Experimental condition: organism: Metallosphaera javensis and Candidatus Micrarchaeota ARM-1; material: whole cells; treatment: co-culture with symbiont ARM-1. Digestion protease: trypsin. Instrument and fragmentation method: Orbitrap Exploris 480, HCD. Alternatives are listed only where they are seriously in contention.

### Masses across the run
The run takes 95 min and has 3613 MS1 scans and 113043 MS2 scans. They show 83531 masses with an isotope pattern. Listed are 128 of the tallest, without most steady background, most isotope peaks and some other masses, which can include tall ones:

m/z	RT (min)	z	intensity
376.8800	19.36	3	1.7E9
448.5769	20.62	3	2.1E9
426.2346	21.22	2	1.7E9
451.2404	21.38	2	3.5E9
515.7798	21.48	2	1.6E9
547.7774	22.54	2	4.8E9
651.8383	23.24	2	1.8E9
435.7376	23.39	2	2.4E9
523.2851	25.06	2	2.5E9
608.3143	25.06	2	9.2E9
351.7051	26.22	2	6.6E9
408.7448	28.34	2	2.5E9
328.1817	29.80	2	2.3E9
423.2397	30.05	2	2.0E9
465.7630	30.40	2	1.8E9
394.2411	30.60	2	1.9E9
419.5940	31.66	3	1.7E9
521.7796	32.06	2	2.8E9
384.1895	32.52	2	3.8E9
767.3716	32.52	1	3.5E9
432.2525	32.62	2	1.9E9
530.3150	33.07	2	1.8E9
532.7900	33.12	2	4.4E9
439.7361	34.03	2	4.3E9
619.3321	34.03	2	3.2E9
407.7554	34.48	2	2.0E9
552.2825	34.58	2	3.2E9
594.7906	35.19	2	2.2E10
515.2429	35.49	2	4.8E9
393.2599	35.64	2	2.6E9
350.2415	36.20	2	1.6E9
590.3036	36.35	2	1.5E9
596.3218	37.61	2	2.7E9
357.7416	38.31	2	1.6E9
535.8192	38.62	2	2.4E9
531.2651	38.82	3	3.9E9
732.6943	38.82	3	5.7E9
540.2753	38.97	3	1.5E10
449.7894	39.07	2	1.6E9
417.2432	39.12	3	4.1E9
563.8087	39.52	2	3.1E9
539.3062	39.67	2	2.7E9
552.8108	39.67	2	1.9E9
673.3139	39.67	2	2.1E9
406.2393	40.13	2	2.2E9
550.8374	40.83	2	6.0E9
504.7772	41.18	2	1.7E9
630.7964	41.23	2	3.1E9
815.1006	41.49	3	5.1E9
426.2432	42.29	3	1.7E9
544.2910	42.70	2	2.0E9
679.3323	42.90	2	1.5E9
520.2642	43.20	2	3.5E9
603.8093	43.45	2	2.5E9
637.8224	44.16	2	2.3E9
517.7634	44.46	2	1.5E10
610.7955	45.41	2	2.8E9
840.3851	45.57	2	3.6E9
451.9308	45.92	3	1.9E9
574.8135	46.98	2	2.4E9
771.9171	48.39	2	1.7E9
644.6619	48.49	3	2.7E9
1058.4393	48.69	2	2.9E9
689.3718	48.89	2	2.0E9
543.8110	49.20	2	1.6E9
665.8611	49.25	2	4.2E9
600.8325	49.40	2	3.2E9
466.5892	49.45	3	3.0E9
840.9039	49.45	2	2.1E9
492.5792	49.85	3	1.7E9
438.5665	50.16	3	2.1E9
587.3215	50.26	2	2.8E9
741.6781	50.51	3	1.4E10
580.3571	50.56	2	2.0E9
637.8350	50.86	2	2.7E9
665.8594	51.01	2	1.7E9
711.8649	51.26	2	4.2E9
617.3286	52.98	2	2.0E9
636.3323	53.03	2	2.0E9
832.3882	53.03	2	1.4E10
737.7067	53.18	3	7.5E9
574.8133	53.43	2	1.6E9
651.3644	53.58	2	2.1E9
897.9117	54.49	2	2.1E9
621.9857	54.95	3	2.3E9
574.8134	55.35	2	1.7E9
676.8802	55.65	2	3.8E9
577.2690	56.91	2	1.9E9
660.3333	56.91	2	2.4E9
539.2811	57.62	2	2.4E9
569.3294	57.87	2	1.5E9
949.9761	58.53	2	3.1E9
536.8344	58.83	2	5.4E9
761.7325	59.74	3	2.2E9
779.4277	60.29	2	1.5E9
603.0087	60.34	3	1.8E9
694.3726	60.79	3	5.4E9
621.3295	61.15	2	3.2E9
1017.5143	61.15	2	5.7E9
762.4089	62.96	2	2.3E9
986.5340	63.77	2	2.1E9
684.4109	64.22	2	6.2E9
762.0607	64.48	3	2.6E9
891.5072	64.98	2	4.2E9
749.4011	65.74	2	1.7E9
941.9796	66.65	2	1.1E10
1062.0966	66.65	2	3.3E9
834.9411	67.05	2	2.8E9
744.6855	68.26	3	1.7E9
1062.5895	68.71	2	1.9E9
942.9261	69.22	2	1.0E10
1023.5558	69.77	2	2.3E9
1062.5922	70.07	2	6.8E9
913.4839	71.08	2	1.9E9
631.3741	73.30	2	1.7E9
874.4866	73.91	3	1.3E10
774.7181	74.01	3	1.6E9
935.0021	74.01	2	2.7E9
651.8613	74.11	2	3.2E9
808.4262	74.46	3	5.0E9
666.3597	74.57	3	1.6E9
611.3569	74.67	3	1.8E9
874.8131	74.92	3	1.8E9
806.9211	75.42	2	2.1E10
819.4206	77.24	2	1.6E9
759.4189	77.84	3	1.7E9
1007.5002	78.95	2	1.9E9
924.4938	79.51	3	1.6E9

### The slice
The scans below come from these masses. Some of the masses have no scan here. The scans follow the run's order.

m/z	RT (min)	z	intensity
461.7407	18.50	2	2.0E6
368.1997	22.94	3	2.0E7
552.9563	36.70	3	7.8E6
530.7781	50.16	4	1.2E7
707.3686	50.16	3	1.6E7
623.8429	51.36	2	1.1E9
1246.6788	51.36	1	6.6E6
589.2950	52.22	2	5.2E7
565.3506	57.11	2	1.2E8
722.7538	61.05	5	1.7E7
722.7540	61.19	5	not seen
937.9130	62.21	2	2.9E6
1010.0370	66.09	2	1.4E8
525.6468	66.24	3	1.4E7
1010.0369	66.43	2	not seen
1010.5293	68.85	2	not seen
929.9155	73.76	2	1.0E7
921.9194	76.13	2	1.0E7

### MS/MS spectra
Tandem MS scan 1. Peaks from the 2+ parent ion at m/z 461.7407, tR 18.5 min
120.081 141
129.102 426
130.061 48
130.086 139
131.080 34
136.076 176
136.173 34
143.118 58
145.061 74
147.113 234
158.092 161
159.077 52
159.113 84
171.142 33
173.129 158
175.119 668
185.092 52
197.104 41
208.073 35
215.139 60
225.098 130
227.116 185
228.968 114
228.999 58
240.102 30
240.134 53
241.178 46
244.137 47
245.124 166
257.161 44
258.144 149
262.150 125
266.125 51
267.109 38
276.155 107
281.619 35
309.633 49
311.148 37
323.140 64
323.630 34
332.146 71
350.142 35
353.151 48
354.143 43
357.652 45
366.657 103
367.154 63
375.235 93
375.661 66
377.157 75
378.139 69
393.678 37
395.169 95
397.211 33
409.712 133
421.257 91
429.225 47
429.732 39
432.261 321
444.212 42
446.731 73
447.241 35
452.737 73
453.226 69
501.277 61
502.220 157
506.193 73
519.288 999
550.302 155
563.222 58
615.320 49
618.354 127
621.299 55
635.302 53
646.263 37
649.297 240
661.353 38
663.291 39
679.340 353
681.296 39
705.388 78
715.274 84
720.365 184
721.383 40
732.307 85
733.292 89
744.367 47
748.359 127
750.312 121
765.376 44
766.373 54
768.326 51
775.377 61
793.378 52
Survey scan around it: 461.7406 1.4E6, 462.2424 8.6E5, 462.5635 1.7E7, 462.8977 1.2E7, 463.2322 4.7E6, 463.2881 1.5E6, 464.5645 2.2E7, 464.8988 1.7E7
What it could be: {"SREEFVR": "95%"}
Peak assignments:
120.08	imm(F)
158.09	y1-NH3
175.12	y1
227.12	b2-NH3
244.14	b2
257.16	y2-NH3
409.71	y6-NH3++
421.26	y3
452.74	precursor-H2O++
453.23	precursor-NH3++
502.22	b4
550.30	y4
621.30	a5
649.30	b5
679.34	y5
720.37	a6
748.36	b6

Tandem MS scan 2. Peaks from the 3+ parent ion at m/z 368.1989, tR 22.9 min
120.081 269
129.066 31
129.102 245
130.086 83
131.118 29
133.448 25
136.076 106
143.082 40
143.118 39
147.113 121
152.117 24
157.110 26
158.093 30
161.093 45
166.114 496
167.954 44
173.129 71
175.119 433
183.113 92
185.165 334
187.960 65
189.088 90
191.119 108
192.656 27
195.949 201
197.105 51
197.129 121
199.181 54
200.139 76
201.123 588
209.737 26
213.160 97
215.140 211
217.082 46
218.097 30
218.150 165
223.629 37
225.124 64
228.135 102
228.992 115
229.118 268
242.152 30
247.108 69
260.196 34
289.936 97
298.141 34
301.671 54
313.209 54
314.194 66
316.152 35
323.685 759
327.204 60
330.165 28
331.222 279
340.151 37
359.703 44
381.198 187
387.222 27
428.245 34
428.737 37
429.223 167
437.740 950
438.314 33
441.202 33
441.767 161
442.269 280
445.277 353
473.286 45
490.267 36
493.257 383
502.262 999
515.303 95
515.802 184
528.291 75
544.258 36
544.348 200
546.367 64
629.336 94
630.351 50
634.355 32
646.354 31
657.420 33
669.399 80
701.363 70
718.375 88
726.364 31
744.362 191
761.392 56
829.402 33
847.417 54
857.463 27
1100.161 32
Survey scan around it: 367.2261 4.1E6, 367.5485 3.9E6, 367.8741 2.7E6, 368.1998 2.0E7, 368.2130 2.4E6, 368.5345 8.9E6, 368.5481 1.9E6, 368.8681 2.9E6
What it could be: {"VELDTVDRR": "99%"}
Peak assignments:
157.11	y1-H2O
158.09	y1-NH3
166.11	y2++
175.12	y1
189.09	internal-DT-CO
201.12	a2
217.08	internal-DT
223.63	y3++
229.12	b2
298.14	internal-DTV-H2O
313.21	y2-H2O
314.19	y2-NH3
316.15	internal-DTV
323.69	y5++
330.17	internal-LDT
331.22	y2
381.20	y6++
428.74	y7-H2O++
429.22	y3-NH3
437.74	y7++
493.26	y8-H2O++
502.26	y8++
528.29	y4-NH3
629.34	y5-NH3
744.36	y6-NH3
761.39	y6

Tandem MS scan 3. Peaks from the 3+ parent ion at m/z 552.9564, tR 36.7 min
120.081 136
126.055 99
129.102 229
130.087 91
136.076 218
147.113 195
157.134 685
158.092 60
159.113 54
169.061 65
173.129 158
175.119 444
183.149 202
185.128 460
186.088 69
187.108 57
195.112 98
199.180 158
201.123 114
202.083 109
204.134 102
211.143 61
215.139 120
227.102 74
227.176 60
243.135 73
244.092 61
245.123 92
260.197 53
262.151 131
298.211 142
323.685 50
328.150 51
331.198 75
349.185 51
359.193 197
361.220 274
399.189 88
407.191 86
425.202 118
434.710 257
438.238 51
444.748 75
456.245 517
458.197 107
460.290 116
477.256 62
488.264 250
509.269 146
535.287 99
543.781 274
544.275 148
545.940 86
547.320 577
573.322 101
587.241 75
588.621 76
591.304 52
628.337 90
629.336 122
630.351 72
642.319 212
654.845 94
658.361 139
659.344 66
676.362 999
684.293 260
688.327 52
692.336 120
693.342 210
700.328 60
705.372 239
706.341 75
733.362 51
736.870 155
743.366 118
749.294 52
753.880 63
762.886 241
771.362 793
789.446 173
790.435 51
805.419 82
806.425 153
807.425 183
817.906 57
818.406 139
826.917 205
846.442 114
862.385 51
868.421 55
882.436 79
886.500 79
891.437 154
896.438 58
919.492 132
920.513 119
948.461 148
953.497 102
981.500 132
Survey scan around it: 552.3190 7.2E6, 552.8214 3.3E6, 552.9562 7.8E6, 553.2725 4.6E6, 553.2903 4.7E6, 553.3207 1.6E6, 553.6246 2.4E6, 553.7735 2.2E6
What it could be: {"ALGREDEPIESVVSR": "99%"}
Peak assignments:
157.13	a2
158.09	y1-NH3
175.12	y1
185.13	b2
245.12	y2-NH3
262.15	y2
361.22	y3
434.71	b8++
458.20	internal-GRED
460.29	y4
547.32	y5
642.32	b6
676.36	y6
733.36	b14-NH3++
736.87	y13++
743.37	a7
771.36	b7
789.45	y7
868.42	b8
886.50	y8
981.50	b9

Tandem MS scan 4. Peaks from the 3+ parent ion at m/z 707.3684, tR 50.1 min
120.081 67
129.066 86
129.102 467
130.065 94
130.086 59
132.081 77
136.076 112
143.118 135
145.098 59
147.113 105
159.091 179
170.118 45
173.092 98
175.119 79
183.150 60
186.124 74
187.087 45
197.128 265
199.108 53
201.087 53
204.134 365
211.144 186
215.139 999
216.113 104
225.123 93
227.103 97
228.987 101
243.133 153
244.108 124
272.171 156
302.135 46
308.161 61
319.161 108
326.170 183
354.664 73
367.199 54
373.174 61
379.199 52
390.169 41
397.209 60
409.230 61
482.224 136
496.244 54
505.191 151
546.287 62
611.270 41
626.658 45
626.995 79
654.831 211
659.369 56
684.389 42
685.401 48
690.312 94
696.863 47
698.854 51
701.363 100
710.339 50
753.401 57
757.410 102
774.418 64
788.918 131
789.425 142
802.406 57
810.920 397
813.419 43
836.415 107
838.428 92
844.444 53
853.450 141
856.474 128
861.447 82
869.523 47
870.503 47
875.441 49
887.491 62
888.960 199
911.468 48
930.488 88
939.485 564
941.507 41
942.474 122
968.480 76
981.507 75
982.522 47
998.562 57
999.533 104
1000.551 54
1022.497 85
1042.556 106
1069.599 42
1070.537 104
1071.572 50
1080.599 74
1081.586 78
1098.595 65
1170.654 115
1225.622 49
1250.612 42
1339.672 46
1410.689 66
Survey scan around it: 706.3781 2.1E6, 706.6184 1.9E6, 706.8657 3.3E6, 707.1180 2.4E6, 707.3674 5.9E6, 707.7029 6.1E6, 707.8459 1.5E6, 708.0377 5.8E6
What it could be: {"EITAEALK[Methyl]EVWKPEYDGK": "85%", "something unlisted": "15%"}
Peak assignments:
129.10	y1-H2O
130.09	y1-NH3
136.08	imm(Y)
145.10	internal-TA-CO
147.11	y1
159.09	imm(W)
173.09	internal-TA
186.12	y2-H2O
199.11	internal-PE-CO
201.09	internal-AE
204.13	y2
215.14	a2
225.12	b2-H2O
227.10	internal-PE
243.13	b2
302.14	y3-NH3
319.16	y3
326.17	b3-H2O
354.66	y6++
373.17	internal-TAEA
390.17	internal-PEY
397.21	b4-H2O
482.22	y4
505.19	internal-PEYD
611.27	y5
626.66	y16+++
627.00	y16+++ M+1
690.31	y6-H2O
696.86	y11++
701.36	precursor-H2O+++
753.40	y12++
788.92	y13++
789.43	y13++ M+1
836.42	y7
844.44	y14-H2O++
853.45	y14++
870.50	b8
888.96	y15++
930.49	y16-H2O++
939.49	y16++
982.52	b9-NH3
999.53	b9
1022.50	y8
1080.60	b10-H2O
1081.59	b10-NH3
1098.60	b10
1250.61	y10

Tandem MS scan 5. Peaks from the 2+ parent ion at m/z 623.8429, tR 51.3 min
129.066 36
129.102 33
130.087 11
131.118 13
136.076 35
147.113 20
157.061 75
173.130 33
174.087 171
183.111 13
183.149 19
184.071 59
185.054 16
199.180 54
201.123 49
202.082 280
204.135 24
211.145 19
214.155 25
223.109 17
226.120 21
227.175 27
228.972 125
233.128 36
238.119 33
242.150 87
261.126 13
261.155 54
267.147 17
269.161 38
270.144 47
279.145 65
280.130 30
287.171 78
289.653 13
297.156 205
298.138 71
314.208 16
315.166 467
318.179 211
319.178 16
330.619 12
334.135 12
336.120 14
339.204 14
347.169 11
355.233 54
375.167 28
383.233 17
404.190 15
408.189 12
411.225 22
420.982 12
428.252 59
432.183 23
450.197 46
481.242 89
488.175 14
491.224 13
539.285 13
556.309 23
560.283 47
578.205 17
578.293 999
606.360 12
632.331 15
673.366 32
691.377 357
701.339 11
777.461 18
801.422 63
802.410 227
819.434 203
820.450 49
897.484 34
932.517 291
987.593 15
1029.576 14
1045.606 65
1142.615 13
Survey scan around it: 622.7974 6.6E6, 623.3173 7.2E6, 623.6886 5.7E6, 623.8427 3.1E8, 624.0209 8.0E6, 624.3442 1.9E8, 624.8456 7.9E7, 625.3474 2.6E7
What it could be: {"NSLLQLPYGGGK": "99%"}
Peak assignments:
129.10	y1-H2O
130.09	y1-NH3
136.08	imm(Y)
147.11	y1
173.13	internal-SL-CO
174.09	a2
183.11	internal-SL-H2O
183.15	internal-LP-CO
184.07	b2-H2O
185.05	b2-NH3
199.18	internal-LL-CO
201.12	internal-SL
202.08	b2
204.14	y2
211.15	internal-LP
214.16	internal-LQ-CO
227.18	internal-LL
233.13	internal-PY-CO
242.15	internal-LQ
261.13	internal-PY
261.16	y3
287.17	a3
289.65	y6++
297.16	b3-H2O
298.14	b3-NH3
314.21	internal-SLL
315.17	b3
318.18	y4
339.20	internal-QLP
355.23	internal-LLQ
375.17	internal-PYGG
411.23	b4-NH3
428.25	b4
481.24	y5
539.29	b5-NH3
556.31	b5
578.29	y6
691.38	y7
802.41	y8-NH3
819.43	y8
932.52	y9
1045.61	y10

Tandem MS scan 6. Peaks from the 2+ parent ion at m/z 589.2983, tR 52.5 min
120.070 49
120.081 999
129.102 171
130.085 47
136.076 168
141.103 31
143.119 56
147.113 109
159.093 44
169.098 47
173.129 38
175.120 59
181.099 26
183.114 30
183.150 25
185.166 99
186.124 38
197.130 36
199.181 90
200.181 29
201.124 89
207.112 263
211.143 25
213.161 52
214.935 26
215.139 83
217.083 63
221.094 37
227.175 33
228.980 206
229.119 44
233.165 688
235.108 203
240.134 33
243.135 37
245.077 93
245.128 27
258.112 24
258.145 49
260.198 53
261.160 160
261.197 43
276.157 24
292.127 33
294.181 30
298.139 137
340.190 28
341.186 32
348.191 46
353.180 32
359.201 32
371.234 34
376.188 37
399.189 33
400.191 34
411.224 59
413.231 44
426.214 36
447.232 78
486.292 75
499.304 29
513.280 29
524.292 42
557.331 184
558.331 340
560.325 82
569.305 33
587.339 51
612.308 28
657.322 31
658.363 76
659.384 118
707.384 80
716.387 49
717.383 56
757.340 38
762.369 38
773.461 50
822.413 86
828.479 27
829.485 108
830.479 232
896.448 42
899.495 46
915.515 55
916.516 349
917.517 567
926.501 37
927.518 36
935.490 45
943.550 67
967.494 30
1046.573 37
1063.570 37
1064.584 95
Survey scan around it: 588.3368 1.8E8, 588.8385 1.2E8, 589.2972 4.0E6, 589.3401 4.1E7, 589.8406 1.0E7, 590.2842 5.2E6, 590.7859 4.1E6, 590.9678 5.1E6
What it could be: unidentified

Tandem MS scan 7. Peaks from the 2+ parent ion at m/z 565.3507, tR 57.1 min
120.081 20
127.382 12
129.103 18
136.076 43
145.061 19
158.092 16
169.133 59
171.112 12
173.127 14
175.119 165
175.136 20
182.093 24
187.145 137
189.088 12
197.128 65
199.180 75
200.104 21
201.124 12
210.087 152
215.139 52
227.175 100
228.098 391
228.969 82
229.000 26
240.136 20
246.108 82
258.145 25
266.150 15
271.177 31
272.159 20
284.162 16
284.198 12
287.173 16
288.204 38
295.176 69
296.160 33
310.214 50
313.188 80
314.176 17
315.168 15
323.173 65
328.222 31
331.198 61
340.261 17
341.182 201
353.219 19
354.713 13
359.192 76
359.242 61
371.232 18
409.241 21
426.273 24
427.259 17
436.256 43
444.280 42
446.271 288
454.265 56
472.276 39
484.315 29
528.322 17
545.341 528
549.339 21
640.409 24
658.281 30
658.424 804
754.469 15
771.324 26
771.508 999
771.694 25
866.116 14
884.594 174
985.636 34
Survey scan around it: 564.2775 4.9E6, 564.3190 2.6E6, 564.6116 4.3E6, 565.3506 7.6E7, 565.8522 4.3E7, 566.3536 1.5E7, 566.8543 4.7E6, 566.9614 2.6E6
What it could be: {"GSTILLVSALR": "99%"}
Peak assignments:
145.06	b2
158.09	y1-NH3
175.12	y1
187.15	internal-TI-CO
189.09	internal-ST
197.13	internal-TI-H2O
199.18	internal-IL-CO
215.14	internal-TI
227.18	internal-IL
228.10	b3-H2O
240.14	internal-VSA-H2O
246.11	b3
258.15	internal-VSA
271.18	y2-NH3
272.16	internal-SAL
288.20	y2
310.21	internal-TIL-H2O
328.22	internal-TIL
331.20	a4
340.26	internal-ILL
341.18	b4-H2O
359.19	b4
359.24	y3
371.23	internal-LVSA
444.28	a5
446.27	y4
454.27	b5-H2O
472.28	b5
484.32	y9-H2O++
545.34	y5
640.41	y6-H2O
658.42	y6
771.51	y7
884.59	y8
985.64	y9

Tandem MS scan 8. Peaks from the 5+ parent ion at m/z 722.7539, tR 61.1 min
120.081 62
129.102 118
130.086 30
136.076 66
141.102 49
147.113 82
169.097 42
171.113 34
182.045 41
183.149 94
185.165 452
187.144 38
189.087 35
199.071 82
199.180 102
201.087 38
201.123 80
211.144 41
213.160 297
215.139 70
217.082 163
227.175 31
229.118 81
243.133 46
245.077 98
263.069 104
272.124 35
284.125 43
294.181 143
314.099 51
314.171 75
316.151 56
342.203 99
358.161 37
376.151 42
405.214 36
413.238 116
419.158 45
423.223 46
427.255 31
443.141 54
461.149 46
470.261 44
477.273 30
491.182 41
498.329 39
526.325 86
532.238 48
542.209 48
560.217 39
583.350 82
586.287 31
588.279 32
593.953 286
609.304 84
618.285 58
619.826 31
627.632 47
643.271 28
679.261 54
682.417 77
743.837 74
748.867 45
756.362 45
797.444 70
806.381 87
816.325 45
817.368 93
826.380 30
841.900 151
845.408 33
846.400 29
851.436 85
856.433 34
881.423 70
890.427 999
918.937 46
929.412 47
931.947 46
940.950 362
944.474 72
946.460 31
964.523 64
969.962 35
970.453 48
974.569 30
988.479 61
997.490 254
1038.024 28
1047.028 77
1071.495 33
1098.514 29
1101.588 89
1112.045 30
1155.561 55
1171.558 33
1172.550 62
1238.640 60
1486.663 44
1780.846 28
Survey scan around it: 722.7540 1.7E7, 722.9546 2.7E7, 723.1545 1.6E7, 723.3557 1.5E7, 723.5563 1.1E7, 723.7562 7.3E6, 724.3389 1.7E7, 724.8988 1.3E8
What it could be: {"VLEALGVDM[Oxidation]IDESEVLTPADEEHHINKWEFK": "99%"}
Peak assignments:
120.08	imm(F)
129.10	y1-H2O
130.09	y1-NH3
141.10	internal-PA-CO
147.11	y1
169.10	internal-PA
171.11	internal-LG
185.17	a2
187.14	internal-LT-CO
189.09	internal-ES-CO
199.07	internal-ES-H2O
201.09	internal-EA
201.12	internal-ID-CO
213.16	b2
215.14	internal-LT
217.08	internal-ES
229.12	internal-ID
243.13	internal-LE
245.08	internal-DE
263.07	internal-DM[Oxidation]
272.12	internal-GVD
284.13	internal-PAD
294.18	y2
314.17	internal-LEA
316.15	internal-SEV
342.20	b3
358.16	internal-IDE
376.15	internal-DM[Oxidation]I
405.21	y3-H2O
413.24	b4
419.16	internal-GVDM[Oxidation]
423.22	y3
427.26	internal-LEAL
461.15	internal-DESE
491.18	internal-DM[Oxidation]ID
498.33	a5
526.33	b5
542.21	internal-PADEE
583.35	b6
593.95	y14+++
609.30	y4
619.83	y9++
627.63	y15+++
682.42	b7
748.87	y11++
797.44	b8
806.38	y12++
841.90	y13++
851.44	y6
881.42	y14-H2O++
890.43	y14++
931.95	y15-H2O++
940.95	y15++
944.47	b9
964.52	y7
988.48	y16-H2O++
997.49	y16++
1038.02	y17-H2O++
1047.03	y17++
1101.59	y8
1238.64	y9

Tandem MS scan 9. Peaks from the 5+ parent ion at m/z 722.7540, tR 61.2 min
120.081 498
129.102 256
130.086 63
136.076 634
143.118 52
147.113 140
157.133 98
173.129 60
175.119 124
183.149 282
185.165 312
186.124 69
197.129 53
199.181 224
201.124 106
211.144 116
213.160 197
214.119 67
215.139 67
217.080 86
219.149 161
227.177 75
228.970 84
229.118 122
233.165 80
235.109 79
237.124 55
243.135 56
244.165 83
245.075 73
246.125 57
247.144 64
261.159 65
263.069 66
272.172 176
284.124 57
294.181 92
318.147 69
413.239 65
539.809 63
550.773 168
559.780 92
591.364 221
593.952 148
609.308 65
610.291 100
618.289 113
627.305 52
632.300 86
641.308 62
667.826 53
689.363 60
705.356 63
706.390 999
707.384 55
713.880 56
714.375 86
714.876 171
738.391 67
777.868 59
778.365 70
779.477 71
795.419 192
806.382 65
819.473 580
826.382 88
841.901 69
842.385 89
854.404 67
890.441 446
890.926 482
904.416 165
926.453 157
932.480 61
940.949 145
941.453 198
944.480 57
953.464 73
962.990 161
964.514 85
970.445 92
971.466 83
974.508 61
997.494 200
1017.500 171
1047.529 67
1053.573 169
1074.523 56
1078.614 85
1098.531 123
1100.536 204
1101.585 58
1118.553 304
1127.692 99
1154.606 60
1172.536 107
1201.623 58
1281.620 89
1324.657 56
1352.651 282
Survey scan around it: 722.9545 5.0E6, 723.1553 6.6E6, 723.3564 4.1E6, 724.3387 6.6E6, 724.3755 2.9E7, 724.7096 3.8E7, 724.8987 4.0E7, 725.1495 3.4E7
Same precursor as scan 8 and at about the same time. The peaks in common include that scan's y4, y7, y8, y12++, y13++, y14+++, y15++ and y16++.
What it could be: {"VLEALGVDM[Oxidation]IDESEVLTPADEEHHINKWEFK": "90%"}
Peak assignments:
120.08	imm(F)
129.10	y1-H2O
130.09	y1-NH3
147.11	y1
185.17	a2
213.16	b2
284.12	internal-PAD
294.18	y2
413.24	b4
593.95	y14+++
609.31	y4
806.38	y12++
841.90	y13++
940.95	y15++
941.45	y15++ M+1
944.48	b9
964.51	y7
997.49	y16++
1101.59	y8
1324.66	b13-CH4SO

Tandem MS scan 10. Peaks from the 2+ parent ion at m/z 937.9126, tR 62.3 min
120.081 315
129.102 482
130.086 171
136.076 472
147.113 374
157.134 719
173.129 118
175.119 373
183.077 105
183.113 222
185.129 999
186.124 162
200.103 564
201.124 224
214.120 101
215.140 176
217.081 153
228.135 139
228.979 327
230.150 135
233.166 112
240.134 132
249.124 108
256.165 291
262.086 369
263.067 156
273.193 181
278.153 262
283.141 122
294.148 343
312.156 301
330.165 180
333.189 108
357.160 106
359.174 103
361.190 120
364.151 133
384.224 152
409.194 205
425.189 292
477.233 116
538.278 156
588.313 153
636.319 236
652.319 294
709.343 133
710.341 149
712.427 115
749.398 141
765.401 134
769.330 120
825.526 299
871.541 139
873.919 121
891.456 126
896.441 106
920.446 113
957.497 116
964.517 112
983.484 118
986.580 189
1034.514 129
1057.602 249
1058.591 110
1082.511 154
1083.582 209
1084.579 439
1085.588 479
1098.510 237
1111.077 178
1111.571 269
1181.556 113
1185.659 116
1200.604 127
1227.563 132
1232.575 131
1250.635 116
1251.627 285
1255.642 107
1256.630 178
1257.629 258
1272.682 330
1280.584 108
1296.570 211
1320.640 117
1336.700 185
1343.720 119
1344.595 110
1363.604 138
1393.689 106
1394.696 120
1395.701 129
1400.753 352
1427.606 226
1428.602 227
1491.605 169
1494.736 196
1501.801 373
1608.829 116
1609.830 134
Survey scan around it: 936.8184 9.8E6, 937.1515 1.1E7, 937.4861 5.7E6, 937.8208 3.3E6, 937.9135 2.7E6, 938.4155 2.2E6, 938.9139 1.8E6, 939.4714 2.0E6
What it could be: {"ALAQMDM[Oxidation]DSMINLMM[Oxidation]K": "35%", "ALAQMDM[Oxidation]DSMINLM[Oxidation]MK": "35%", "ALAQM[Oxidation]DMDSMINLMM[Oxidation]K": "10%", "ALAQM[Oxidation]DMDSMINLM[Oxidation]MK": "10%"}
The doubt is over which residue is modified.
Peak assignments for the first candidate:
129.10	y1-H2O
130.09	y1-NH3
147.11	y1
157.13	a2
185.13	b2
230.15	y2-CH4SO
256.17	b3
294.15	y2
359.17	internal-MIN
361.19	y3-CH4SO
384.22	b4
425.19	y3
538.28	y4
652.32	y5
765.40	y6
896.44	y7
983.48	y8
1098.51	y9
1296.57	y11-CH4SO
1427.61	y12-CH4SO
1428.60	y12-CH4SO M+1
1491.61	y12
Apparently also in the isolation window: NM[Oxidation]ITGASQADAAILAVSAR [z=2] - y1 175.12, b2 262.09, y3 333.19, y9 871.54, y11 1057.60, y12 1185.66, y15 1400.75, y16 1501.80

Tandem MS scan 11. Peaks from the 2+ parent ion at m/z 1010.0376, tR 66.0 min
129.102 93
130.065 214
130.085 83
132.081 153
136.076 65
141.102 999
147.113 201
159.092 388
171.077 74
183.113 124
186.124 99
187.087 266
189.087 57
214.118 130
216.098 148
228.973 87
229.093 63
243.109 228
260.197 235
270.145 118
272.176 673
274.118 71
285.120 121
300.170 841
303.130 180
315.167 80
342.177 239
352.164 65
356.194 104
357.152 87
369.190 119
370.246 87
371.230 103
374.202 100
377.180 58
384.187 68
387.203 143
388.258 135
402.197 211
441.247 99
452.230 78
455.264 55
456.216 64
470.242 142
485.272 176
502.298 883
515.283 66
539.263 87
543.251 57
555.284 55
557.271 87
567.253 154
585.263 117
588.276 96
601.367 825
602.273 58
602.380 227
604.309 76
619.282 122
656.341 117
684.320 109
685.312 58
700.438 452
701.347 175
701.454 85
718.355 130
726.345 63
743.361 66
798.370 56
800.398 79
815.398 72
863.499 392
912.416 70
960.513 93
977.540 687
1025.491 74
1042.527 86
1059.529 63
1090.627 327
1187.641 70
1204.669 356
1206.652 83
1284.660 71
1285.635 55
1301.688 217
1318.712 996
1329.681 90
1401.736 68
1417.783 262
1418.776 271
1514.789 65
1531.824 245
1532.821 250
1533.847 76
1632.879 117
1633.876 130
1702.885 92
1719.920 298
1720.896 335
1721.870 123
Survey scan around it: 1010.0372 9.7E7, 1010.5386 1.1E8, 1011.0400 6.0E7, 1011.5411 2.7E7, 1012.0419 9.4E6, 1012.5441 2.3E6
What it could be: {"LWSTNVNNLNYVVNQIK": "99%"}
Peak assignments:
129.10	y1-H2O
130.09	y1-NH3
136.08	imm(Y)
147.11	y1
159.09	imm(W)
171.08	internal-ST-H2O
186.12	internal-NV-CO
189.09	internal-ST
214.12	internal-NV
216.10	internal-TN
229.09	internal-NN
243.11	internal-NQ
260.20	y2
272.18	a2
274.12	internal-WS
285.12	internal-STN-H2O
300.17	b2
303.13	internal-STN
315.17	internal-TNV
342.18	internal-NNL
356.19	internal-NQI
369.19	b3-H2O
370.25	y3-H2O
371.23	y3-NH3
377.18	internal-NYV
387.20	b3
388.26	y3
402.20	internal-STNV
441.25	internal-VNNL
455.26	internal-VNQI
470.24	b4-H2O
485.27	y4-NH3
502.30	y4
585.26	b5-NH3
601.37	y5
700.44	y6
815.40	b7
863.50	y7
912.42	b8-NH3
960.51	y8-NH3
977.54	y8
1042.53	b9
1090.63	y9
1187.64	y10-NH3
1204.67	y10
1301.69	y11-NH3
1318.71	y11
1417.78	y12
1418.78	y12 M+1
1514.79	y13-NH3
1531.82	y13
1532.82	y13 M+1
1632.88	y14
1633.88	y14 M+1
1702.89	y15-NH3

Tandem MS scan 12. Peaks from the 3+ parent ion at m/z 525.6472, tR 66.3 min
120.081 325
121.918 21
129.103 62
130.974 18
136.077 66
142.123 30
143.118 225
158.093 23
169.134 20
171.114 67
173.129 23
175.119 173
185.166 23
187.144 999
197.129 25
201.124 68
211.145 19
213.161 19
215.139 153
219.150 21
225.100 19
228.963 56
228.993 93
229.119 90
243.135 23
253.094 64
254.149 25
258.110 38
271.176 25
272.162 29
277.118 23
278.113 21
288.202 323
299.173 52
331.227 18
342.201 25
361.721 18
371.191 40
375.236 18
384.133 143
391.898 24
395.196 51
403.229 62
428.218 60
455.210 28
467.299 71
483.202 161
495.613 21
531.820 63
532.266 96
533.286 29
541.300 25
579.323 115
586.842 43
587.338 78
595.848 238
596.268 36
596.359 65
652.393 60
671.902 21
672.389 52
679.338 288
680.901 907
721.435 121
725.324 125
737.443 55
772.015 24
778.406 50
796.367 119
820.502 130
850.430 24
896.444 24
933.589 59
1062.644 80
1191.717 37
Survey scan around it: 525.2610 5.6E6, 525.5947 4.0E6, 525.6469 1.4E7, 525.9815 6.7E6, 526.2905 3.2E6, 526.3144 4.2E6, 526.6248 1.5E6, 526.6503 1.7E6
What it could be: {"TLGIQELVK[Methyl]GFSLR": "90%"}
Peak assignments:
120.08	imm(F)
143.12	internal-LG-CO
158.09	y1-NH3
171.11	internal-LG
173.13	internal-SL-CO
175.12	y1
185.17	internal-LV-CO
187.14	a2
197.13	b2-H2O
201.12	internal-SL
213.16	internal-LV
215.14	b2
243.14	internal-EL
254.15	b3-H2O
258.11	internal-QE
271.18	y2-NH3
272.16	b3
288.20	y2
299.17	internal-GIQ
342.20	internal-ELV
371.19	internal-IQE
375.24	y3
428.22	internal-GIQE
467.30	y8++
531.82	y9++
579.32	y5
586.84	y10-H2O++
587.34	y10-NH3++
595.85	y10++
652.39	y11++
671.90	y12-H2O++
672.39	y12-NH3++
680.90	y12++
721.44	y6
737.44	y13++
820.50	y7
933.59	y8
1062.64	y9

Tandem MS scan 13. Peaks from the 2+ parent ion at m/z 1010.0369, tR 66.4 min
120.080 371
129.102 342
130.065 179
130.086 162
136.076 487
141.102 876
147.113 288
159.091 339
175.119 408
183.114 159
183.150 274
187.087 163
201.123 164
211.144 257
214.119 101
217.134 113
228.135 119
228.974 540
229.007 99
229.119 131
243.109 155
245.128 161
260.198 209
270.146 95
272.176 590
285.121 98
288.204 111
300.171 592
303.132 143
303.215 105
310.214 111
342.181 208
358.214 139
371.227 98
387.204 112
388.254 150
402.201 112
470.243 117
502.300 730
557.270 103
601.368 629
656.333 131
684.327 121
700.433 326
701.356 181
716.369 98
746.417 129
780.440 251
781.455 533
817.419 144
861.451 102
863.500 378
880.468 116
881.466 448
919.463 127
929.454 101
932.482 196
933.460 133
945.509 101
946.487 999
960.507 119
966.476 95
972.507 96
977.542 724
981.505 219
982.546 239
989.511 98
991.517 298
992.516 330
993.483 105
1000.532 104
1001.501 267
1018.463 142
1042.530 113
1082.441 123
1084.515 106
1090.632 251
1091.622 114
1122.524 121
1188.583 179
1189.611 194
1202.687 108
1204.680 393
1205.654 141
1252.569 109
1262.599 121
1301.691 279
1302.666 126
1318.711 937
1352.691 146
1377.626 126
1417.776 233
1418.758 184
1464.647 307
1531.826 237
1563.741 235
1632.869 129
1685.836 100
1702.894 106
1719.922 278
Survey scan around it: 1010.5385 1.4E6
The same precursor as scan 11 and at about the same time. Shared peaks include scan 11's y7, y8, y9, y10, y11, y12, y13 and y14.
What it could be: {"LWSTNVNNLNYVVNQIK": "99%"}
Peak assignments:
129.10	y1-H2O
130.09	y1-NH3
136.08	imm(Y)
147.11	y1
159.09	imm(W)
214.12	internal-NV
228.14	internal-NL
243.11	internal-NQ
260.20	y2
272.18	a2
285.12	internal-STN-H2O
300.17	b2
303.13	internal-STN
371.23	y3-NH3
387.20	b3
388.25	y3
402.20	internal-STNV
470.24	b4-H2O
502.30	y4
601.37	y5
684.33	b6-NH3
700.43	y6
701.36	b6
863.50	y7
929.45	b8
960.51	y8-NH3
977.54	y8
1042.53	b9
1090.63	y9
1204.68	y10
1301.69	y11-NH3
1318.71	y11
1417.78	y12
1531.83	y13
1632.87	y14
1702.89	y15-NH3
1719.92	y15

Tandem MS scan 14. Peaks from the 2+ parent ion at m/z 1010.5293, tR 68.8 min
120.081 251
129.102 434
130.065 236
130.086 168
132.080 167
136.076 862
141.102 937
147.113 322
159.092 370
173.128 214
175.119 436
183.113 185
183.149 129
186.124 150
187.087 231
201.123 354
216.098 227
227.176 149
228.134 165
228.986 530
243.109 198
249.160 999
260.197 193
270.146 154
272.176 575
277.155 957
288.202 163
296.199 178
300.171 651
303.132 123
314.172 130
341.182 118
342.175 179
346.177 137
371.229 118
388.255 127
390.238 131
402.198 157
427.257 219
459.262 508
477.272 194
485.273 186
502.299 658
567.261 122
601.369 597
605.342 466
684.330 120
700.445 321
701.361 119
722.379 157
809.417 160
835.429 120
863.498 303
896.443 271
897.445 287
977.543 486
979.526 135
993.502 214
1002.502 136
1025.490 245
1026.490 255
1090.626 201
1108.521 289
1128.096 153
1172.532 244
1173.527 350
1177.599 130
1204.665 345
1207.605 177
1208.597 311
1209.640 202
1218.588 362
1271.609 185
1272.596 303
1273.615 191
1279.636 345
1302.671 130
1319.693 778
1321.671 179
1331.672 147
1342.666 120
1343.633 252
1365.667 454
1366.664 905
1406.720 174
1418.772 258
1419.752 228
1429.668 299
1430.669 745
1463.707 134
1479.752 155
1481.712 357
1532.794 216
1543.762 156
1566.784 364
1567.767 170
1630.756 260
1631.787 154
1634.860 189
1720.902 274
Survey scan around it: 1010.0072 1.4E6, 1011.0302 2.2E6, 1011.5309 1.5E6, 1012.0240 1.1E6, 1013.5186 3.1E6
Compared with scan 11, this peptide measures about 0.98 Da heavier. The peaks in common include scan 11's y3, y4, y5, y6, y7, y8, y9 and y10. Shifted by that mass: that scan's y11 to 1319.69, y12 to 1418.77, y13 to 1532.79.
What it could be: {"LWSTNVN[Deamidated]NLNYVVNQIK": "95%"}
Peak assignments:
129.10	y1-H2O
130.09	y1-NH3
136.08	imm(Y)
147.11	y1
159.09	imm(W)
260.20	y2
272.18	a2
300.17	b2
303.13	internal-STN
342.18	internal-NLN
371.23	y3-NH3
388.26	y3
402.20	internal-STNV
485.27	y4-NH3
502.30	y4
601.37	y5
684.33	b6-NH3
700.45	y6
701.36	b6
863.50	y7
977.54	y8
1026.49	b9-NH3
1090.63	y9
1204.67	y10
1302.67	y11-NH3
1319.69	y11
1418.77	y12
1532.79	y13
1720.90	y15

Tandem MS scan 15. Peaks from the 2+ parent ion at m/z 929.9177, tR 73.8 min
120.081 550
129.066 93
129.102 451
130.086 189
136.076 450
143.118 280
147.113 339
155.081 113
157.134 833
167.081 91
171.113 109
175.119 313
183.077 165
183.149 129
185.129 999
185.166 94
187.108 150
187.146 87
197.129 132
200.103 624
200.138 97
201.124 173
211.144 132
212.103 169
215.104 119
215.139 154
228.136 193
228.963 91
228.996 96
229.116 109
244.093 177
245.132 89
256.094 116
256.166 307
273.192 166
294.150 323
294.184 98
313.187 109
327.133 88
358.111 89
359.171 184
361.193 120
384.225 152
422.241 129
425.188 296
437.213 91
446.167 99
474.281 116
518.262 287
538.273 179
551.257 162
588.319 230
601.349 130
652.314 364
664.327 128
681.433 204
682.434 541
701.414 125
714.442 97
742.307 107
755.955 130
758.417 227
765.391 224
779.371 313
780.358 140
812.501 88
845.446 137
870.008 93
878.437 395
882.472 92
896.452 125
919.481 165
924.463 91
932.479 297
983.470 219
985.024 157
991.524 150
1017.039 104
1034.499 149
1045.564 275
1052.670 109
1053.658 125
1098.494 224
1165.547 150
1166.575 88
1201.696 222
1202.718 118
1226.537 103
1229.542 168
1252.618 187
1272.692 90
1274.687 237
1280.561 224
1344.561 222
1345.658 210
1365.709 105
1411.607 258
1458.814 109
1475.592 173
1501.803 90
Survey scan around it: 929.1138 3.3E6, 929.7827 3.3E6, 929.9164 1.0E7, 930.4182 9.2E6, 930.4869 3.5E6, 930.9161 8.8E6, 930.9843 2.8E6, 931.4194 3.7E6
What it could be: {"ALAQMDMDSMINLMM[Oxidation]K": "95%", "ALAQMDMDSMINLM[Oxidation]MK": "5%"}
The doubt is over which residue is modified.
Peak assignments for the first candidate:
129.10	y1-H2O
130.09	y1-NH3
147.11	y1
157.13	a2
185.13	b2
256.17	b3
294.15	y2
313.19	internal-LAQ
361.19	y3-CH4SO
384.23	b4
425.19	y3
446.17	internal-AQMD
538.27	y4
588.32	y5-CH4SO
652.31	y5
765.39	y6
896.45	y7
983.47	y8
1034.50	y9-CH4SO
1098.49	y9
1165.55	y10-CH4SO
1229.54	y10
1280.56	y11-CH4SO
1344.56	y11
1411.61	y12-CH4SO
1475.59	y12

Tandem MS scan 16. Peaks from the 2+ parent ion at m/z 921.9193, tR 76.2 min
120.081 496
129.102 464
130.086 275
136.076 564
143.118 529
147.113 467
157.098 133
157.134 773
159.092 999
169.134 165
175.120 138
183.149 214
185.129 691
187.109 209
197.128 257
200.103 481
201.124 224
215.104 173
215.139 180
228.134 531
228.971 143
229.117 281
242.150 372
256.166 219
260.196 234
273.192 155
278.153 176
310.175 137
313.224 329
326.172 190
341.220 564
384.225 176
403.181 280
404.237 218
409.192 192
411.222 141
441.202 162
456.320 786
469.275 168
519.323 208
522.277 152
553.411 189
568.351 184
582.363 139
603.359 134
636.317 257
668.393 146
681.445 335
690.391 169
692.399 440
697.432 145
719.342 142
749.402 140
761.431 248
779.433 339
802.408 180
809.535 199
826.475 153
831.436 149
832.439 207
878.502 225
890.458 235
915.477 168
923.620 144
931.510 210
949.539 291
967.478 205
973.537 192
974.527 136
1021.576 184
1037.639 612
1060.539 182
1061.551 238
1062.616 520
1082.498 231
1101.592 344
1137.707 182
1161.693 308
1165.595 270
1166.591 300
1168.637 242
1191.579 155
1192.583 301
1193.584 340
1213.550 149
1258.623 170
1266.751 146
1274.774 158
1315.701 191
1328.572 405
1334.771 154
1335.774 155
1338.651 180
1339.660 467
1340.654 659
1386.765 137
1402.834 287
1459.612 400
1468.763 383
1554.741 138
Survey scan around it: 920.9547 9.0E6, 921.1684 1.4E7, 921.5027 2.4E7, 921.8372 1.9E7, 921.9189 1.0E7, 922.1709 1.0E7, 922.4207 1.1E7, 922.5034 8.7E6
Relative to scan 15, this peptide measures about 16.00 Da lighter. Shared peaks include scan 15's b2, b3, b4 and y1. Shifted by that mass: that scan's y2 to 278.15, y3 to 409.19, y4 to 522.28, y5 to 636.32, y6 to 749.40.
What it could be: {"ALAQMDMDSMINLMMK": "99%"}
Peak assignments:
129.10	y1-H2O
130.09	y1-NH3
147.11	y1
157.13	a2
185.13	b2
256.17	b3
278.15	y2
384.23	b4
409.19	y3
522.28	y4
636.32	y5
749.40	y6
967.48	y8
1082.50	y9
1213.55	y10
1328.57	y11
1459.61	y12
Apparently also in the isolation window: VGAVIAGLVIAVSPALTYK [z=2] - b2 157.10, b3 228.13, y2 310.18, y3 411.22, y6 692.40, y7 779.43, y8 878.50, y9 949.54, y10 1062.62, y11 1161.69, y12 1274.77, y14 1402.83

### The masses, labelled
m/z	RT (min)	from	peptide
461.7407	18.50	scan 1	SREEFVR
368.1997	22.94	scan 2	VELDTVDRR
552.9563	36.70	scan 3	ALGREDEPIESVVSR
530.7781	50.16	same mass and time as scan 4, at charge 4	EITAEALK[Methyl]EVWKPEYDGK
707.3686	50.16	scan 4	EITAEALK[Methyl]EVWKPEYDGK
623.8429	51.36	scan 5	NSLLQLPYGGGK
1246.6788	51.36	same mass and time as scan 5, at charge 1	NSLLQLPYGGGK
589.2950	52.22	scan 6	not assigned
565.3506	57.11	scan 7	GSTILLVSALR
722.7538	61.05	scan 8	VLEALGVDM[Oxidation]IDESEVLTPADEEHHINKWEFK
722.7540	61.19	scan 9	VLEALGVDM[Oxidation]IDESEVLTPADEEHHINKWEFK
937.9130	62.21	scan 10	ALAQMDM[Oxidation]DSMINLMM[Oxidation]K (site uncertain)
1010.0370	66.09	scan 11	LWSTNVNNLNYVVNQIK
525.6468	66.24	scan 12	TLGIQELVK[Methyl]GFSLR
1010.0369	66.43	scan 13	LWSTNVNNLNYVVNQIK
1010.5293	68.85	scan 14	LWSTNVN[Deamidated]NLNYVVNQIK
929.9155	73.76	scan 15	ALAQMDMDSMINLMM[Oxidation]K (site uncertain)
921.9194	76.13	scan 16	ALAQMDMDSMINLMMK